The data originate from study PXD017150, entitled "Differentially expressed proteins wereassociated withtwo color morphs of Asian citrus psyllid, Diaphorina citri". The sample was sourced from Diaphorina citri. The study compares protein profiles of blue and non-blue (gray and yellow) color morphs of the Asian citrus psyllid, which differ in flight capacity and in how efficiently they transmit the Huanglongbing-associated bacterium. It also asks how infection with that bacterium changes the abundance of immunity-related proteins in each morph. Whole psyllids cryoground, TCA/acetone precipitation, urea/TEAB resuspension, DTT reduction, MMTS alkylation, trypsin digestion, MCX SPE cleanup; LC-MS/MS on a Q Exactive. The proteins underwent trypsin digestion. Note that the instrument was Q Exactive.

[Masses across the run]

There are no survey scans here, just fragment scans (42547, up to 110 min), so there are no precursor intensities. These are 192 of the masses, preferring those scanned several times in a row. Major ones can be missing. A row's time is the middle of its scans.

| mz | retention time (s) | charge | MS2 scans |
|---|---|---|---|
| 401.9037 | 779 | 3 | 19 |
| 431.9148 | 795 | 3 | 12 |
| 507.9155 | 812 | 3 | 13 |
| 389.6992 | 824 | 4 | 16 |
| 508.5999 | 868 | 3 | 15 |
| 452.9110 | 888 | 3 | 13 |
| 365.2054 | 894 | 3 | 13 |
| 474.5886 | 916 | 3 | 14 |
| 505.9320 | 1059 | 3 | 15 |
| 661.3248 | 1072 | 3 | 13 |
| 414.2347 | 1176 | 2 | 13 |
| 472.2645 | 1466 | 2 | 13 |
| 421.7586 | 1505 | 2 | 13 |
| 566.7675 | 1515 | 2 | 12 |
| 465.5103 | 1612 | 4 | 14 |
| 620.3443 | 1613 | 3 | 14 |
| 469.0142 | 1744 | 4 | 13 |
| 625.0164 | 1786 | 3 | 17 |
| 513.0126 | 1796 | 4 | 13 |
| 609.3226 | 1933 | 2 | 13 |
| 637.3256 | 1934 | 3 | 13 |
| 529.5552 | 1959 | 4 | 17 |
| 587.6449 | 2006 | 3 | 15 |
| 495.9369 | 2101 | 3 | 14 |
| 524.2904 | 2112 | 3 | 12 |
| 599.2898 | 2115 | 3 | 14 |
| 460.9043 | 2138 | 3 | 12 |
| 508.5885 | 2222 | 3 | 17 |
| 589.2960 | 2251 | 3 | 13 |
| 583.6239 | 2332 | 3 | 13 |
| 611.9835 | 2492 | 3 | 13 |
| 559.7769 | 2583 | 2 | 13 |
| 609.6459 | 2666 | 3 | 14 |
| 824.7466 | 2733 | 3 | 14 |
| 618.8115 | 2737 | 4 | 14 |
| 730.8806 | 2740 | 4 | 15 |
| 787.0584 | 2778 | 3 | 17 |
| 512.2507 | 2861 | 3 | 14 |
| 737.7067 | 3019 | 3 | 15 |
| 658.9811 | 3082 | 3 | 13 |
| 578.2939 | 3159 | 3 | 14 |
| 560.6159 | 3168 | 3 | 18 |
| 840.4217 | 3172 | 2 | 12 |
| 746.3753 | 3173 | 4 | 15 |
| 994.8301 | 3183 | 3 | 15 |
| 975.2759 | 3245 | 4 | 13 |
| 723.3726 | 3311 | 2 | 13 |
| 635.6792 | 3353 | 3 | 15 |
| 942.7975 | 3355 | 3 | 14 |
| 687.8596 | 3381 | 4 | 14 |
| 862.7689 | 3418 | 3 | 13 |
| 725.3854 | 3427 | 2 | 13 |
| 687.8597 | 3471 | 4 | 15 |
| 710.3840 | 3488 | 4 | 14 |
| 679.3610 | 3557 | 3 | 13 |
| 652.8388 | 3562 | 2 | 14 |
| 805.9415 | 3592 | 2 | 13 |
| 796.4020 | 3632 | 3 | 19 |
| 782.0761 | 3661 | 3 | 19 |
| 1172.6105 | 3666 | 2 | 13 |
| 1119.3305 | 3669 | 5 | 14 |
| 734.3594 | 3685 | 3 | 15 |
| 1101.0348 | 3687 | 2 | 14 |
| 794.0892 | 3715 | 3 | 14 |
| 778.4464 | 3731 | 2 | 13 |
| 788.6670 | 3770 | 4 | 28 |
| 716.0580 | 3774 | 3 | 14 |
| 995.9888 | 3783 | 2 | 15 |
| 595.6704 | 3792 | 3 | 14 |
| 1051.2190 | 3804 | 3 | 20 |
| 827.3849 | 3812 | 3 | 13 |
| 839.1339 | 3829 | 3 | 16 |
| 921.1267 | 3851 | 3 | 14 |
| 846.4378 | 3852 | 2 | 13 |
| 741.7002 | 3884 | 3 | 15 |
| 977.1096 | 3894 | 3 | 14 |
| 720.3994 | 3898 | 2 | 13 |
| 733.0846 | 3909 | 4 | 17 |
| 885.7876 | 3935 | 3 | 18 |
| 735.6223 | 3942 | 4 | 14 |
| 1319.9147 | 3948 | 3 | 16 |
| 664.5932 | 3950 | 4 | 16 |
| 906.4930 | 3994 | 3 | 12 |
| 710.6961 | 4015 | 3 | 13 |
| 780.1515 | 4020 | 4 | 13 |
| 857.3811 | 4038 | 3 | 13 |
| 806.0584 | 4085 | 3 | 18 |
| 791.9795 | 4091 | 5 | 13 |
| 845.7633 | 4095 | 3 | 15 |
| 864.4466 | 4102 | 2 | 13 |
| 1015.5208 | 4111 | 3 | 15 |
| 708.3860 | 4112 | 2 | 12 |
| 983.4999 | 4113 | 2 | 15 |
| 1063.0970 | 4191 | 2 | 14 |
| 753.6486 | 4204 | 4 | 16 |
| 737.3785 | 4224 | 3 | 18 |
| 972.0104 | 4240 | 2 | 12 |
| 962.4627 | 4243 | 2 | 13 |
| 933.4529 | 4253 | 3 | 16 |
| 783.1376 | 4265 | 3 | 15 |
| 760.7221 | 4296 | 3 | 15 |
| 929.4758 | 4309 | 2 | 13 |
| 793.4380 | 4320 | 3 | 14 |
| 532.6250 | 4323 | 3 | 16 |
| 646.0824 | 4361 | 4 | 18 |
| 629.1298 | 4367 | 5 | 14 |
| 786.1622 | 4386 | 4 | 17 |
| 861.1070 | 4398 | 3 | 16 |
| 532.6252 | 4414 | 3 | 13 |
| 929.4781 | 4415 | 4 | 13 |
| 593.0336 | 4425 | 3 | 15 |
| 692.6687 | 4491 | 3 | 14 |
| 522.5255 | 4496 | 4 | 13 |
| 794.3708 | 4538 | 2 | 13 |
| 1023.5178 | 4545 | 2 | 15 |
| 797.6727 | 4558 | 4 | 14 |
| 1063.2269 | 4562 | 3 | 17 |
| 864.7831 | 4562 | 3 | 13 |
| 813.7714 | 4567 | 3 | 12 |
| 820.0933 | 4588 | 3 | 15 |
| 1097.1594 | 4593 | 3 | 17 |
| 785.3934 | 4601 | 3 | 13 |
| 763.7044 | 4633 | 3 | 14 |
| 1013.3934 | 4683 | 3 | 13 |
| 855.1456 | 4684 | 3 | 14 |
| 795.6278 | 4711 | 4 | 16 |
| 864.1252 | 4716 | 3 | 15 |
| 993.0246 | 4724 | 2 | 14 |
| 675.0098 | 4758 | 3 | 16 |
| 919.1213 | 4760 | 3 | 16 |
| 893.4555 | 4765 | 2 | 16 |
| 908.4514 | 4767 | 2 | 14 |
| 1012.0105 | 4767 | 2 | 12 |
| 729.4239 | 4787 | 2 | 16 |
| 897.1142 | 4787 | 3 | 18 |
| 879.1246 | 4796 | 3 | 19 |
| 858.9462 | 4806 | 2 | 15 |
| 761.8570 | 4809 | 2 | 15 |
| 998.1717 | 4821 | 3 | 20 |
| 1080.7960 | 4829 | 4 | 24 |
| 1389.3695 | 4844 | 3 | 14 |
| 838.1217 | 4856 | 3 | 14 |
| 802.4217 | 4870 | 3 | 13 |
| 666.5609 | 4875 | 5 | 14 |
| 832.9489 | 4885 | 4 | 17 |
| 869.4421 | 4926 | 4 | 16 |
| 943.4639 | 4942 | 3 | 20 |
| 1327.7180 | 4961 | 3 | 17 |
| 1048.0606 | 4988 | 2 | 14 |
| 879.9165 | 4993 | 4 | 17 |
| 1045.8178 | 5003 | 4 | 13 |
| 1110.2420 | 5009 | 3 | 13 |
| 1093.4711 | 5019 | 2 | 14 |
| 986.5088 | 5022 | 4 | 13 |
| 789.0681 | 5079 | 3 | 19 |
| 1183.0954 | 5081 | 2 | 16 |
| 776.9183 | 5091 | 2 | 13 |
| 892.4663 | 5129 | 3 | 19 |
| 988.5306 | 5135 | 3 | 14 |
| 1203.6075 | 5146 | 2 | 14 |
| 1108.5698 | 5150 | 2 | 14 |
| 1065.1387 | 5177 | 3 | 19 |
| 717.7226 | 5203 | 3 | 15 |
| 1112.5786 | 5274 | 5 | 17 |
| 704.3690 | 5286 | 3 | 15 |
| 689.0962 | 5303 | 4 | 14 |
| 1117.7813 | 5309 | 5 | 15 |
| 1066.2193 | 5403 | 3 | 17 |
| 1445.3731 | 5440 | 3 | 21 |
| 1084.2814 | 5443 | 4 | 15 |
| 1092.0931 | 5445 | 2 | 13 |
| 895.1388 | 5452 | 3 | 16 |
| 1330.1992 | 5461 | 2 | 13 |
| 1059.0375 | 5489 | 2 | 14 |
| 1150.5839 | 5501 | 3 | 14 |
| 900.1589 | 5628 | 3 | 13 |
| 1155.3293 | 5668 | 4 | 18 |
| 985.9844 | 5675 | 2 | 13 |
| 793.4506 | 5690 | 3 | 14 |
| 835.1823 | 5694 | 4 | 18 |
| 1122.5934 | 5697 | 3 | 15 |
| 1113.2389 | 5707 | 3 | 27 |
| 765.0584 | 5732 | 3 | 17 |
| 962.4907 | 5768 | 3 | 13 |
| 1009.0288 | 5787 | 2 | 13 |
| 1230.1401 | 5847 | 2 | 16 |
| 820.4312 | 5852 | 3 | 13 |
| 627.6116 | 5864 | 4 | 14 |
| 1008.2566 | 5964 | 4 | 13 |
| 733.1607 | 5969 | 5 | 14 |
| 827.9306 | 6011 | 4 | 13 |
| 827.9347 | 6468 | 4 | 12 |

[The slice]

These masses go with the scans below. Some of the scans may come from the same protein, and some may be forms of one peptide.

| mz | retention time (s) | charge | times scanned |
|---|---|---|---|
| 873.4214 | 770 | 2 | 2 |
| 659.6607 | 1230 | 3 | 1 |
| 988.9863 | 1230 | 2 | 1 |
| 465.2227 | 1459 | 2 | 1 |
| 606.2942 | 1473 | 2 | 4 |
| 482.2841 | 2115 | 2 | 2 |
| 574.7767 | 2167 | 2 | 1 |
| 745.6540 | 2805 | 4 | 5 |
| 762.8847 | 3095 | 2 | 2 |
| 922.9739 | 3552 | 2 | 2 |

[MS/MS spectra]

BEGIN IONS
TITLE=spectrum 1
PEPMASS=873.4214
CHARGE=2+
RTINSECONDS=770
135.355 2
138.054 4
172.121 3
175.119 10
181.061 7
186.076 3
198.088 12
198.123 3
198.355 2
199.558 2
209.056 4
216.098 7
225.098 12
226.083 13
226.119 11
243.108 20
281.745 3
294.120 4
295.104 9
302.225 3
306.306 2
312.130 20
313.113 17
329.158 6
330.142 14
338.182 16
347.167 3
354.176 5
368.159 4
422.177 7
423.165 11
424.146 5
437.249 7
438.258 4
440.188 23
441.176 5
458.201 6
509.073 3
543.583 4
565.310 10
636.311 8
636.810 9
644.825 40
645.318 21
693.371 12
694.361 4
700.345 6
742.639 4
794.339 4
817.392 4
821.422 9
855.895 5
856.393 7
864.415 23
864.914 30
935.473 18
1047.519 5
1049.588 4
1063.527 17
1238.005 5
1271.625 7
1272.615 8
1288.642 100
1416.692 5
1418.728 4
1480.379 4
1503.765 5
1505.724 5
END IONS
Candidates:
1. QNSQPQQNQQQVYR 0.99
Protein: LOW QUALITY PROTEIN: titin (LOC103524768, A0A3Q0IN52)
Labelled peaks: {"y1": 175.119, "y2": 338.182, "y3": 437.249, "y4": 565.310, "y5": 693.371, "y6": 821.422, "y7": 935.473, "y8": 1063.527, "y10": 1288.642, "y10^2": 644.825, "y11": 1416.692, "b2": 243.108, "b3": 330.142, "b4": 458.201, "y10-NH3": 1271.625, "y10-NH3^2": 636.311, "y11-NH3^2": 700.345, "b2-H2O": 225.098, "b2-NH3": 226.083, "b3-H2O": 312.130, "b3-NH3": 313.113, "b4-H2O": 440.188, "b4-NH3": 441.176, "b7-NH3": 794.339, "parent-H2O^2": 864.415, "parent-NH3^2": 864.914, "SQ-H2O internal": 198.088, "QP-CO internal": 198.123, "SQ internal": 216.098, "QP internal": 226.119, "QPQ internal": 354.176, "y10-NH3^2 M+1": 636.810}

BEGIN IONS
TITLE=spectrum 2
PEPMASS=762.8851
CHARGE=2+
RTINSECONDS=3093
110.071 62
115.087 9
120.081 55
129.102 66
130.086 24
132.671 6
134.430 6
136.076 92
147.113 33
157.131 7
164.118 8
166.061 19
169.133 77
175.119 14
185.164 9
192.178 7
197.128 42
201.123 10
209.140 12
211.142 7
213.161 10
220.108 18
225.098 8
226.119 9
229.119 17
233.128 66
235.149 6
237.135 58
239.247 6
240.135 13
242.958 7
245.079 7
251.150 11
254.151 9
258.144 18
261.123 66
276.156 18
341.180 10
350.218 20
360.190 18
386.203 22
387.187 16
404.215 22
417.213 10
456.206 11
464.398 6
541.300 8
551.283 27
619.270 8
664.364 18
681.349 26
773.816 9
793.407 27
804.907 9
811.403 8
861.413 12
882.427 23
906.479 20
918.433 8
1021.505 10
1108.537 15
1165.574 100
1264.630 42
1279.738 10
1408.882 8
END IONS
Candidates:
1. YPVGSDIELFQEK 0.99
Protein: Carboxypeptidase Q (LOC103524745, A0A1S3DUT7)
Labelled peaks: {"y1": 147.113, "y2": 276.156, "y3": 404.215, "y4": 551.283, "y5": 664.364, "y6": 793.407, "y7": 906.479, "y8": 1021.505, "y9": 1108.537, "y10": 1165.574, "y11": 1264.630, "y12^2": 681.349, "b2": 261.123, "b3": 360.190, "b4": 417.213, "b6": 619.270, "b8": 861.413, "y1-H2O": 129.102, "y1-NH3": 130.086, "y2-H2O": 258.144, "y3-H2O": 386.203, "y3-NH3": 387.187, "a2": 233.128, "PV-CO internal": 169.133, "PV internal": 197.128, "DI-CO internal": 201.123, "DI internal": 229.119, "PVG internal": 254.151, "PVGS internal": 341.180, "PVGSD internal": 456.206, "imm F": 120.081, "imm Y": 136.076}

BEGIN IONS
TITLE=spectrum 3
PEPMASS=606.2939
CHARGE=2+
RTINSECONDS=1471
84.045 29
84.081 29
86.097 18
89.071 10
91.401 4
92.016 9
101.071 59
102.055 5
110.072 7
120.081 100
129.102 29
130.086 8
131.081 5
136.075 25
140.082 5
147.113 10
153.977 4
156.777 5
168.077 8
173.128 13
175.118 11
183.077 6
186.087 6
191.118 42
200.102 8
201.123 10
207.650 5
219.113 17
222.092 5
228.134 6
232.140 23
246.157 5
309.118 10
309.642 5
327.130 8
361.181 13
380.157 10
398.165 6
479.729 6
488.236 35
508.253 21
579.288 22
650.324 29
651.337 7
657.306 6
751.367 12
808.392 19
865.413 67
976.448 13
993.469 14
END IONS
Candidates:
1. FAQGGTAAFEGR 0.99
Protein: LOW QUALITY PROTEIN: titin (LOC103524768, A0A3Q0IN52)
Labelled peaks: {"y1": 175.118, "y2": 232.140, "y3": 361.181, "y4": 508.253, "y5": 579.288, "y6": 650.324, "y7": 751.367, "y8": 808.392, "y9": 865.413, "y10": 993.469, "b2": 219.113, "y10-NH3": 976.448, "y10-H2O^2": 488.236, "a2": 191.118, "QG internal": 186.087, "AQ internal": 200.102, "imm E-H2O": 84.045, "imm Q": 101.071, "imm E": 102.055, "imm F": 120.081}

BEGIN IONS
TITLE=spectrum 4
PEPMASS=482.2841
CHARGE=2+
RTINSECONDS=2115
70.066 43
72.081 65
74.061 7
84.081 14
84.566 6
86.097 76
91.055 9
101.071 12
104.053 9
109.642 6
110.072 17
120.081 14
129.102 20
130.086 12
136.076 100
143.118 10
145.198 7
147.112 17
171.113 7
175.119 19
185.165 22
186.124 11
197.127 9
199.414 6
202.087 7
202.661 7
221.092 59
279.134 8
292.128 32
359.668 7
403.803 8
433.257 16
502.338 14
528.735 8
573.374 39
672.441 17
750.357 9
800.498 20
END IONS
Candidates:
1. YGAVATLIR 0.99
Protein: Carboxypeptidase Q (LOC103524745, A0A1S3DUT7)
Labelled peaks: {"y1": 175.119, "y4": 502.338, "y5": 573.374, "y6": 672.441, "y8": 800.498, "b2": 221.092, "b3": 292.128, "AV-CO internal": 143.118, "AV internal": 171.113, "imm V": 72.081, "imm T": 74.061, "imm L/I": 86.097, "imm Y": 136.076}

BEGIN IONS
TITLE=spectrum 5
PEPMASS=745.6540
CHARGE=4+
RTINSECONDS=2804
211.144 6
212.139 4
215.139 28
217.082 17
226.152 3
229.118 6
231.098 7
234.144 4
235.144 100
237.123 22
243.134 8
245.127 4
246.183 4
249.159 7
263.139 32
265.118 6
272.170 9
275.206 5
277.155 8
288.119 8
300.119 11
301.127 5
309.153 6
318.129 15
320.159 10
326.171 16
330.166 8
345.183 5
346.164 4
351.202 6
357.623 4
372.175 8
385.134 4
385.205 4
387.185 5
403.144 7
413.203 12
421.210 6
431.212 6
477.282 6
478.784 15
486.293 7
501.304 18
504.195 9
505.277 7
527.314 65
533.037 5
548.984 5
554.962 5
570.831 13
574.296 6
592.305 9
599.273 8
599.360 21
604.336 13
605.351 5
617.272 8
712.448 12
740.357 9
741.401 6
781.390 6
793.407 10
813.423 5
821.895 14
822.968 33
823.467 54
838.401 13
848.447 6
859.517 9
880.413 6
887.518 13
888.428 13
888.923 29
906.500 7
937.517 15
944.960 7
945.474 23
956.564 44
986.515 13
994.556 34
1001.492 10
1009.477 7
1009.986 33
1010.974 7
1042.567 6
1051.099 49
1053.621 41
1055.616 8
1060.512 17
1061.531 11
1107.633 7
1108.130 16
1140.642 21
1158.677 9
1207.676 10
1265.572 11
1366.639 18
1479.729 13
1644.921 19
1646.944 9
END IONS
Candidates:
1. YVGETDTIINTKPGPGPVSPPFIAQKPR 0.90
Protein: LOW QUALITY PROTEIN: titin (LOC103524768, A0A3Q0IN52)
Labelled peaks: {"y2": 272.170, "y5": 599.360, "y6": 712.448, "y7": 859.517, "y8": 956.564, "y8^2": 478.784, "y9": 1053.621, "y9^2": 527.314, "y10": 1140.642, "y10^2": 570.831, "y16": 1644.921, "y16^2": 822.968, "y16^3": 548.984, "y19^2": 994.556, "y20^2": 1051.099, "y21^2": 1107.633, "y26^3": 906.500, "b2": 263.139, "b3": 320.159, "y20-NH3^2": 1042.567, "b2-H2O": 245.127, "b16-H2O^2": 813.423, "a2": 235.144, "parent-NH3^4": 741.401, "TI internal": 215.139, "TD internal": 217.082, "ET internal": 231.098, "GET internal": 288.119, "TDT-H2O internal": 300.119, "PGPG internal": 309.153, "TDT internal": 318.129, "DTI internal": 330.166, "PGPV internal": 351.202, "VGET internal": 387.185, "GETD internal": 403.144, "TDTI internal": 431.212, "PGPGPV internal": 505.277, "y16^2 M+1": 823.467, "y21^2 M+1": 1108.130}

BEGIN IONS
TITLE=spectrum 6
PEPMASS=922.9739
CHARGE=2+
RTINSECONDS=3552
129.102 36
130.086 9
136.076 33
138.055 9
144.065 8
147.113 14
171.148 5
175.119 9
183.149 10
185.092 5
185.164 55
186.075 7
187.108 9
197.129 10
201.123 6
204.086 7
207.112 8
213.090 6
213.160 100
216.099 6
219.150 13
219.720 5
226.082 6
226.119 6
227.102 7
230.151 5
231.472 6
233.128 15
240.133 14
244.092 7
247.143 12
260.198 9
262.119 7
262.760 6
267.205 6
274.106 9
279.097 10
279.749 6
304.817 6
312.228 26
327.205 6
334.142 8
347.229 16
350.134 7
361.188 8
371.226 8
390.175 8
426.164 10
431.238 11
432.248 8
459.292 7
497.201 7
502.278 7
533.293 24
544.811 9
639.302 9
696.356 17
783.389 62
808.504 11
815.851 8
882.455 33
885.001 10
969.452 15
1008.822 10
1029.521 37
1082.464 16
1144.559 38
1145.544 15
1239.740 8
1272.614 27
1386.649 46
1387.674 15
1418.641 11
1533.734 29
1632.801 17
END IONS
Candidates:
1. IVVFNQDFVSYGETVK 0.99
Protein: Carboxypeptidase Q (LOC103524745, A0A1S3DUT7)
Labelled peaks: {"y1": 147.113, "y3": 347.229, "y5": 533.293, "y6": 696.356, "y7": 783.389, "y8": 882.455, "y9": 1029.521, "y10": 1144.559, "y11": 1272.614, "y12": 1386.649, "y13": 1533.734, "y14": 1632.801, "b2": 213.160, "b3": 312.228, "b4": 459.292, "y1-H2O": 129.102, "y1-NH3": 130.086, "a2": 185.164, "VS internal": 187.108, "TV internal": 201.123, "QD-CO internal": 216.099, "VF-CO internal": 219.150, "QD internal": 244.092, "VF internal": 247.143, "FN internal": 262.119, "YGE internal": 350.134, "VFN internal": 361.188, "FNQ internal": 390.175, "imm Y": 136.076}

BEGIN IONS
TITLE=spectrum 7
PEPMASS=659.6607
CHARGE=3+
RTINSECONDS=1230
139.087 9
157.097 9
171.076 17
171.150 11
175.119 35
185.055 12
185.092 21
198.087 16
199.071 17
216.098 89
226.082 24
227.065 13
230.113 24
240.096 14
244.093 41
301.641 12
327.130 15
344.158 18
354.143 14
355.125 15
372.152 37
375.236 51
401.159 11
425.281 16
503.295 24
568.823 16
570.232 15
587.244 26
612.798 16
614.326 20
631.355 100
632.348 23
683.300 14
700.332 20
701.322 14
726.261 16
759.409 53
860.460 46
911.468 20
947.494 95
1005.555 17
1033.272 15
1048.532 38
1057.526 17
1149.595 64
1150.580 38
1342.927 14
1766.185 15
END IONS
Candidates:
1. NEQSQIQTTSTQQQSLR 0.99
Protein: LOW QUALITY PROTEIN: titin (LOC103524768, A0A3Q0IN52)
Labelled peaks: {"y1": 175.119, "y3": 375.236, "y4": 503.295, "y5": 631.355, "y6": 759.409, "y7": 860.460, "y8": 947.494, "y9": 1048.532, "y10": 1149.595, "b2": 244.093, "b3": 372.152, "b5": 587.244, "b6": 700.332, "y5-NH3": 614.326, "b2-H2O": 226.082, "b2-NH3": 227.065, "b3-H2O": 354.143, "b3-NH3": 355.125, "b6-NH3": 683.300, "a2": 216.098, "a3": 344.158, "QT internal": 230.113}

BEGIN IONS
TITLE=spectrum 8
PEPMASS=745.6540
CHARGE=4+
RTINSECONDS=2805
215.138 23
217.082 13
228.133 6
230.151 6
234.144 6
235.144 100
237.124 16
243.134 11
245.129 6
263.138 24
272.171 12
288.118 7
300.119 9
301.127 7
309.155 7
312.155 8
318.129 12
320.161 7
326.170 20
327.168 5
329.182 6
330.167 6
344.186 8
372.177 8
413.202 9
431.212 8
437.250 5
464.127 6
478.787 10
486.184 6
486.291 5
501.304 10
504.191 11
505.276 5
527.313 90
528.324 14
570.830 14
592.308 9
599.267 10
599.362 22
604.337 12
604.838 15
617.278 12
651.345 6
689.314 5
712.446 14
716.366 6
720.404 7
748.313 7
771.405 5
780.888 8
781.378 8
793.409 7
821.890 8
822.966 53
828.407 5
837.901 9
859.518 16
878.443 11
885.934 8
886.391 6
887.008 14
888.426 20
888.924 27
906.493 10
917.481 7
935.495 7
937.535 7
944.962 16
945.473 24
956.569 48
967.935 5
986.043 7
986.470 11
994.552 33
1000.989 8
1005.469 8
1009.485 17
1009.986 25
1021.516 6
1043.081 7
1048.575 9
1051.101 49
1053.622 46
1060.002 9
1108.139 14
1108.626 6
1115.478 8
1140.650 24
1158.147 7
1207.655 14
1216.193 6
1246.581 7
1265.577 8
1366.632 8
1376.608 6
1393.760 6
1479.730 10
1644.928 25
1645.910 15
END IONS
The same precursor as scan 5 and at about the same time. Shared peaks include that scan's y9^2, y10, y10^2, y16, y16^2, y19^2, y20^2 and y26^3.
Candidates:
1. YVGETDTIINTKPGPGPVSPPFIAQKPR 0.99
Protein: LOW QUALITY PROTEIN: titin (LOC103524768, A0A3Q0IN52)
Labelled peaks: {"y2": 272.171, "y4": 528.324, "y5": 599.362, "y6": 712.446, "y7": 859.518, "y8": 956.569, "y8^2": 478.787, "y9": 1053.622, "y9^2": 527.313, "y10": 1140.650, "y10^2": 570.830, "y16": 1644.928, "y16^2": 822.966, "y17^2": 887.008, "y18^2": 937.535, "y19^2": 994.552, "y20^2": 1051.101, "y26^3": 906.493, "b2": 263.138, "b3": 320.161, "y19-NH3^2": 986.043, "b2-H2O": 245.129, "b7-H2O": 748.313, "a2": 235.144, "TI internal": 215.138, "TD internal": 217.082, "IN internal": 228.133, "TK internal": 230.151, "GET internal": 288.118, "TDT-H2O internal": 300.119, "PGPG internal": 309.155, "DTI-H2O internal": 312.155, "TDT internal": 318.129, "INT internal": 329.182, "DTI internal": 330.167, "TDTI internal": 431.212, "PGPGPV internal": 505.276}

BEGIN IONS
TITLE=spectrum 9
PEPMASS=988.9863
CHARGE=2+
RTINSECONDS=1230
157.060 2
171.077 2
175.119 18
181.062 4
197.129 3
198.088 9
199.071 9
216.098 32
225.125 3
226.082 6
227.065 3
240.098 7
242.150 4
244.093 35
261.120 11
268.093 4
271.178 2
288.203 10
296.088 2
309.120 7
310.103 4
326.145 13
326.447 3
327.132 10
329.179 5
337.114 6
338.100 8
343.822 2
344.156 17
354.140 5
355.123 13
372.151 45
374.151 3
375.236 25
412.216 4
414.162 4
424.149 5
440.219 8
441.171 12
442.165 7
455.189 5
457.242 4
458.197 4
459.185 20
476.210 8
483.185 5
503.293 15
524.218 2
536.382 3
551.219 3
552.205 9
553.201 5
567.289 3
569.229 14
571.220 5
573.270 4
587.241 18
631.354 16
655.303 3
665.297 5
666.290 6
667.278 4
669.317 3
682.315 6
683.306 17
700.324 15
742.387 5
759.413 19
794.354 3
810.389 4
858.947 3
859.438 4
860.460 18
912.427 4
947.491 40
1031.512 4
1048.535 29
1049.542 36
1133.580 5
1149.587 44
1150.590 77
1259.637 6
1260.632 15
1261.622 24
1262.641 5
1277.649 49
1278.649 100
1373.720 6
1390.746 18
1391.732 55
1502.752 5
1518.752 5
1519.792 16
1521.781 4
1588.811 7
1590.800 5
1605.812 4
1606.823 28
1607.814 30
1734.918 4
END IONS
The same neutral mass as scan 7, in a different charge state and at about the same time. The peaks in common include scan 7's y3, y4, y5, y6, y7, y8, y9 and y10.
Candidates:
1. NEQSQIQTTSTQQQSLR 0.99
Protein: LOW QUALITY PROTEIN: titin (LOC103524768, A0A3Q0IN52)
Labelled peaks: {"y1": 175.119, "y2": 288.203, "y3": 375.236, "y4": 503.293, "y5": 631.354, "y6": 759.413, "y7": 860.460, "y8": 947.491, "y9": 1048.535, "y10": 1149.587, "y11": 1277.649, "y14": 1605.812, "b2": 244.093, "b3": 372.151, "b4": 459.185, "b5": 587.241, "b6": 700.324, "y2-NH3": 271.178, "y6-NH3": 742.387, "y9-NH3": 1031.512, "y11-H2O": 1259.637, "y11-NH3": 1260.632, "y14-NH3": 1588.811, "b2-H2O": 226.082, "b2-NH3": 227.065, "b3-H2O": 354.140, "b3-NH3": 355.123, "b4-H2O": 441.171, "b5-H2O": 569.229, "b6-H2O": 682.315, "b6-NH3": 683.306, "a2": 216.098, "a3": 344.156, "QI internal": 242.150, "QSQI internal": 457.242, "y9 M+1": 1049.542}

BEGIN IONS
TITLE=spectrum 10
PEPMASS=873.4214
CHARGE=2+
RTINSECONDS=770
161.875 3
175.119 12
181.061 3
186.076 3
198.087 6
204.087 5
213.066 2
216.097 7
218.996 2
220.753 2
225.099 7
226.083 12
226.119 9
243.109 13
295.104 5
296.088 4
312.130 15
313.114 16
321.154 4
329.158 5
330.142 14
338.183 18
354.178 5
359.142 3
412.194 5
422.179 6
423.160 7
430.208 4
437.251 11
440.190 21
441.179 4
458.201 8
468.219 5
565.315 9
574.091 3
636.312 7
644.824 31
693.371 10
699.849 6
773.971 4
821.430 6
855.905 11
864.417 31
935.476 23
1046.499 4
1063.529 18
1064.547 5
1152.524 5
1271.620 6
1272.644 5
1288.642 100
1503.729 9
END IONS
The same precursor as scan 1 and at about the same time. Recurring here: scan 1's y3, y4, y5, y6, y7, y8, y10 and y10^2.
Candidates:
1. QNSQPQQNQQQVYR 0.99
Protein: LOW QUALITY PROTEIN: titin (LOC103524768, A0A3Q0IN52)
Labelled peaks: {"y1": 175.119, "y2": 338.183, "y3": 437.251, "y4": 565.315, "y5": 693.371, "y6": 821.430, "y7": 935.476, "y8": 1063.529, "y10": 1288.642, "y10^2": 644.824, "y12": 1503.729, "b2": 243.109, "b3": 330.142, "b4": 458.201, "y2-NH3": 321.154, "y8-NH3": 1046.499, "y10-NH3": 1271.620, "y10-NH3^2": 636.312, "b2-H2O": 225.099, "b2-NH3": 226.083, "b3-H2O": 312.130, "b3-NH3": 313.114, "b4-H2O": 440.190, "b4-NH3": 441.179, "a4": 430.208, "parent-H2O^2": 864.417, "SQ-H2O internal": 198.087, "SQ internal": 216.097, "QP internal": 226.119, "QPQ internal": 354.178, "PQQN internal": 468.219}

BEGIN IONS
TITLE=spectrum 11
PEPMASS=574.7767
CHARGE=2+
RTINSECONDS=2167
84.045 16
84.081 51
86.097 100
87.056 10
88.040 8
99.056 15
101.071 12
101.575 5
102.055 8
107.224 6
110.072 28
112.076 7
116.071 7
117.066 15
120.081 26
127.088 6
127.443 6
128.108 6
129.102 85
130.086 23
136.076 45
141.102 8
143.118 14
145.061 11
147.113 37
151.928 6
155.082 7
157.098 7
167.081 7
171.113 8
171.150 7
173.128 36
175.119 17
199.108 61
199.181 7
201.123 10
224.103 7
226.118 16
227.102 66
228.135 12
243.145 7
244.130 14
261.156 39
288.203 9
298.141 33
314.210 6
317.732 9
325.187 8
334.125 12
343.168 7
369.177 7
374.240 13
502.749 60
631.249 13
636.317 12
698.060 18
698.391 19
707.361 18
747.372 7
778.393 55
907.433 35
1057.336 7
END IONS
Candidates:
1. GSPEAAC[+45.9877]ILNK 0.99
Protein: Carboxypeptidase Q (LOC103524745, A0A1S3DUT7)
Labelled peaks: {"y1": 147.113, "y2": 261.156, "y3": 374.240, "y5": 636.317, "y6": 707.361, "y7": 778.393, "y8": 907.433, "y9^2": 502.749, "b2": 145.061, "y1-H2O": 129.102, "y1-NH3": 130.086, "y2-H2O": 243.145, "y2-NH3": 244.130, "b3-H2O": 224.103, "a2": 117.066, "PEA internal": 298.141, "AC[+45.9877]I internal": 334.125, "PEAA internal": 369.177, "imm E-H2O": 84.045, "imm K-NH3": 84.081, "imm L/I": 86.097, "imm N": 87.056, "imm E": 102.055}

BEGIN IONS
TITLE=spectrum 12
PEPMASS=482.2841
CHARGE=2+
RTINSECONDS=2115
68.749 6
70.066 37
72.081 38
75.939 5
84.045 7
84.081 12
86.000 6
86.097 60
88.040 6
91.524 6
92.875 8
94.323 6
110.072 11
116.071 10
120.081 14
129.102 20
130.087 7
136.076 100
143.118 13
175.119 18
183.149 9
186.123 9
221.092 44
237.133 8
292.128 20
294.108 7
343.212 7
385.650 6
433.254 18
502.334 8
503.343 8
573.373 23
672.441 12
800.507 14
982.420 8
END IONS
The same precursor as scan 4 and at about the same time. Shared peaks include scan 4's b2, b3, y1, y4, y5, y6 and y8.
Candidates:
1. YGAVATLIR 0.99
Protein: Carboxypeptidase Q (LOC103524745, A0A1S3DUT7)
Labelled peaks: {"y1": 175.119, "y4": 502.334, "y5": 573.373, "y6": 672.441, "y8": 800.507, "b2": 221.092, "b3": 292.128, "imm V": 72.081, "imm L/I": 86.097, "imm Y": 136.076}

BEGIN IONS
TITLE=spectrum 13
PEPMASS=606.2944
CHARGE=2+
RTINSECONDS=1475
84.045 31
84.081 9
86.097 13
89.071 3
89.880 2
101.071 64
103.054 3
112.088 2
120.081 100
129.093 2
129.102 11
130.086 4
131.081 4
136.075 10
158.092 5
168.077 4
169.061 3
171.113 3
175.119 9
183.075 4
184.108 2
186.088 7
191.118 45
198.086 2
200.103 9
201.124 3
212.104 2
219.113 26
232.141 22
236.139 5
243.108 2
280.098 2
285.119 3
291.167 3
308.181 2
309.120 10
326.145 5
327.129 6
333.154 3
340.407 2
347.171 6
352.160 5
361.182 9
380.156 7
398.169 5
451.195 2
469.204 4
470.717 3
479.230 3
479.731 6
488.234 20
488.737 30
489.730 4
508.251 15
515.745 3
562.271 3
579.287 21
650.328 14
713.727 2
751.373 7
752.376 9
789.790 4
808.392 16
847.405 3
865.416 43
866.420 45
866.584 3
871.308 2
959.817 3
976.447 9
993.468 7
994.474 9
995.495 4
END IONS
The same precursor as scan 3 and at about the same time. Shared peaks include that scan's y3, y4, y5, y6, y7, y8, y9 and y10.
Candidates:
1. FAQGGTAAFEGR 0.99
Protein: LOW QUALITY PROTEIN: titin (LOC103524768, A0A3Q0IN52)
Labelled peaks: {"y1": 175.119, "y2": 232.141, "y3": 361.182, "y4": 508.251, "y5": 579.287, "y6": 650.328, "y7": 751.373, "y8": 808.392, "y9": 865.416, "y10": 993.468, "b2": 219.113, "b3": 347.171, "y1-NH3": 158.092, "y9-H2O": 847.405, "y10-NH3": 976.447, "y10-H2O^2": 488.234, "a2": 191.118, "QG internal": 186.088, "AQ internal": 200.103, "QGG internal": 243.108, "imm E-H2O": 84.045, "imm Q": 101.071, "imm R-NH3": 112.088, "imm F": 120.081, "y9 M+1": 866.420}

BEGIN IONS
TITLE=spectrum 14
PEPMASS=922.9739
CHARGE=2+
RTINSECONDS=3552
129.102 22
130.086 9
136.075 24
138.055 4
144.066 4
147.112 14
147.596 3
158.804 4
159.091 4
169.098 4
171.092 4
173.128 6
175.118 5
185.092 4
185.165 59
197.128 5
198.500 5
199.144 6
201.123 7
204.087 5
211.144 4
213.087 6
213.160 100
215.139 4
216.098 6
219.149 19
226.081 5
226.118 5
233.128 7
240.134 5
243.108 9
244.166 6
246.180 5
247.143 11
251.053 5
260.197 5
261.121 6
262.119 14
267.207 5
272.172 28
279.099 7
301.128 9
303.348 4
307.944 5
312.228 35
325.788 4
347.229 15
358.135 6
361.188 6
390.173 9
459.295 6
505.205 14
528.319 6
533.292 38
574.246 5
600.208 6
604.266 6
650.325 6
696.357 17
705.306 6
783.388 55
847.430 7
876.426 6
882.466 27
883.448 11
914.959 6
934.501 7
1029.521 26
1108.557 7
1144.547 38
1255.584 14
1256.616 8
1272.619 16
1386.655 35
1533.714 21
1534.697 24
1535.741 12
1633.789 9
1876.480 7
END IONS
Same precursor as scan 6 and at about the same time. Shared peaks include scan 6's y6, y7, y8, y9, y10, y11, y12 and y13.
Candidates:
1. IVVFNQDFVSYGETVK 0.99
Protein: Carboxypeptidase Q (LOC103524745, A0A1S3DUT7)
Labelled peaks: {"y1": 147.112, "y2": 246.180, "y3": 347.229, "y5": 533.292, "y6": 696.357, "y7": 783.388, "y8": 882.466, "y9": 1029.521, "y10": 1144.547, "y11": 1272.619, "y12": 1386.655, "y13": 1533.714, "b2": 213.160, "b3": 312.228, "b4": 459.295, "y1-H2O": 129.102, "y1-NH3": 130.086, "y11-NH3": 1255.584, "a2": 185.165, "TV-CO internal": 173.128, "VV internal": 199.144, "TV internal": 201.123, "VF-CO internal": 219.149, "NQ internal": 243.108, "VF internal": 247.143, "FN internal": 262.119, "NQD internal": 358.135, "VFN internal": 361.188, "FNQD internal": 505.205, "imm Y": 136.075}

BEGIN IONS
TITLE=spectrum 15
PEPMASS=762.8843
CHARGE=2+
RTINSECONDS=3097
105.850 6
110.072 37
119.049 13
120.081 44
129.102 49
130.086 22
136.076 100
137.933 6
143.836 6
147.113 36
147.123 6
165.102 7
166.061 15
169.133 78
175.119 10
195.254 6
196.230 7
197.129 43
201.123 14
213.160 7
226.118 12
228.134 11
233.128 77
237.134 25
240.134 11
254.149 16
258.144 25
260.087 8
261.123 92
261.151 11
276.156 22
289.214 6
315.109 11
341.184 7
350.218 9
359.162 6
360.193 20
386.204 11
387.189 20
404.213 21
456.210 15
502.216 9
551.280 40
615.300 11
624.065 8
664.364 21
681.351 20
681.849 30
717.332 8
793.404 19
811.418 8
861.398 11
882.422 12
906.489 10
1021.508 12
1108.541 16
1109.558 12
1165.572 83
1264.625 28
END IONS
The same precursor as scan 2 and at about the same time. Shared peaks include scan 2's y5, y6, y7, y8, y9, y10, y11 and y12^2.
Candidates:
1. YPVGSDIELFQEK 0.99
Protein: Carboxypeptidase Q (LOC103524745, A0A1S3DUT7)
Labelled peaks: {"y1": 147.113, "y2": 276.156, "y3": 404.213, "y4": 551.280, "y5": 664.364, "y6": 793.404, "y7": 906.489, "y8": 1021.508, "y9": 1108.541, "y10": 1165.572, "y11": 1264.625, "y12^2": 681.351, "b2": 261.123, "b3": 360.193, "b8": 861.398, "y1-H2O": 129.102, "y1-NH3": 130.086, "y2-H2O": 258.144, "y3-H2O": 386.204, "y3-NH3": 387.189, "a2": 233.128, "PV-CO internal": 169.133, "PV internal": 197.129, "PVG internal": 254.149, "GSD internal": 260.087, "PVGS internal": 341.184, "PVGSD internal": 456.210, "imm F": 120.081, "imm Y": 136.076, "y12^2 M+1": 681.849}

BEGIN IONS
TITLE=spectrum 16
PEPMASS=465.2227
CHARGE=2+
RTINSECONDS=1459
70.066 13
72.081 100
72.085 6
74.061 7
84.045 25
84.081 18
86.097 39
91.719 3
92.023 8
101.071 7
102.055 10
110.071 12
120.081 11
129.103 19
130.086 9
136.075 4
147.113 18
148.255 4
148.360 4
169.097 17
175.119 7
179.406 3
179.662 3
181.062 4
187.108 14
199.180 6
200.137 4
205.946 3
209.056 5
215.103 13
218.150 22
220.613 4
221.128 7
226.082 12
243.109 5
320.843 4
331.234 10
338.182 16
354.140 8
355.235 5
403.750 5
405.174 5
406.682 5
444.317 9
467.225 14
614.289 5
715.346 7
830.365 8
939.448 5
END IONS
Candidates:
1. VDTFEYR 0.99
Protein: LOW QUALITY PROTEIN: titin (LOC103524768, A0A3Q0IN52)
Labelled peaks: {"y1": 175.119, "y2": 338.182, "y3": 467.225, "y4": 614.289, "y5": 715.346, "y6": 830.365, "b2": 215.103, "y6-H2O^2": 406.682, "a2": 187.108, "imm V": 72.081, "imm T": 74.061, "imm E-H2O": 84.045, "imm E": 102.055, "imm F": 120.081, "imm Y": 136.075}

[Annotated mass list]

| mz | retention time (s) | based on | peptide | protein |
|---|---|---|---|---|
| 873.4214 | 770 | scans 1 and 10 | QNSQPQQNQQQVYR | LOW QUALITY PROTEIN: titin (A0A3Q0IN52) |
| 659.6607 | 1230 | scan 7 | NEQSQIQTTSTQQQSLR | LOW QUALITY PROTEIN: titin (A0A3Q0IN52) |
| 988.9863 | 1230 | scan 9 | NEQSQIQTTSTQQQSLR | LOW QUALITY PROTEIN: titin (A0A3Q0IN52) |
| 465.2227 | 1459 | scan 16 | VDTFEYR | LOW QUALITY PROTEIN: titin (A0A3Q0IN52) |
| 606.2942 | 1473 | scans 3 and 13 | FAQGGTAAFEGR | LOW QUALITY PROTEIN: titin (A0A3Q0IN52) |
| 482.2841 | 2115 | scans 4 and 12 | YGAVATLIR | Carboxypeptidase Q (A0A1S3DUT7) |
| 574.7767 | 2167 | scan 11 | GSPEAAC[+45.9877]ILNK | Carboxypeptidase Q (A0A1S3DUT7) |
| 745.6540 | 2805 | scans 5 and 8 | YVGETDTIINTKPGPGPVSPPFIAQKPR | LOW QUALITY PROTEIN: titin (A0A3Q0IN52) |
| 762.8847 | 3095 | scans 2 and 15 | YPVGSDIELFQEK | Carboxypeptidase Q (A0A1S3DUT7) |
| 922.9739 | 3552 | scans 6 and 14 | IVVFNQDFVSYGETVK | Carboxypeptidase Q (A0A1S3DUT7) |

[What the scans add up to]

- Scans 1, 3, 5, 7, 8, 9, 10, 13 and 16: 5 peptides of LOW QUALITY PROTEIN: titin (LOC103524768, A0A3Q0IN52). These scans cover residues 4-17, 32-48, 96-107, 215-221 and 236-263 of its 4619 residues.
- Scans 2, 4, 6, 11, 12, 14 and 15: 4 peptides of Carboxypeptidase Q (LOC103524745, A0A1S3DUT7). These scans cover residues 176-191, 203-211, 384-394 and 412-424 of its 481 residues.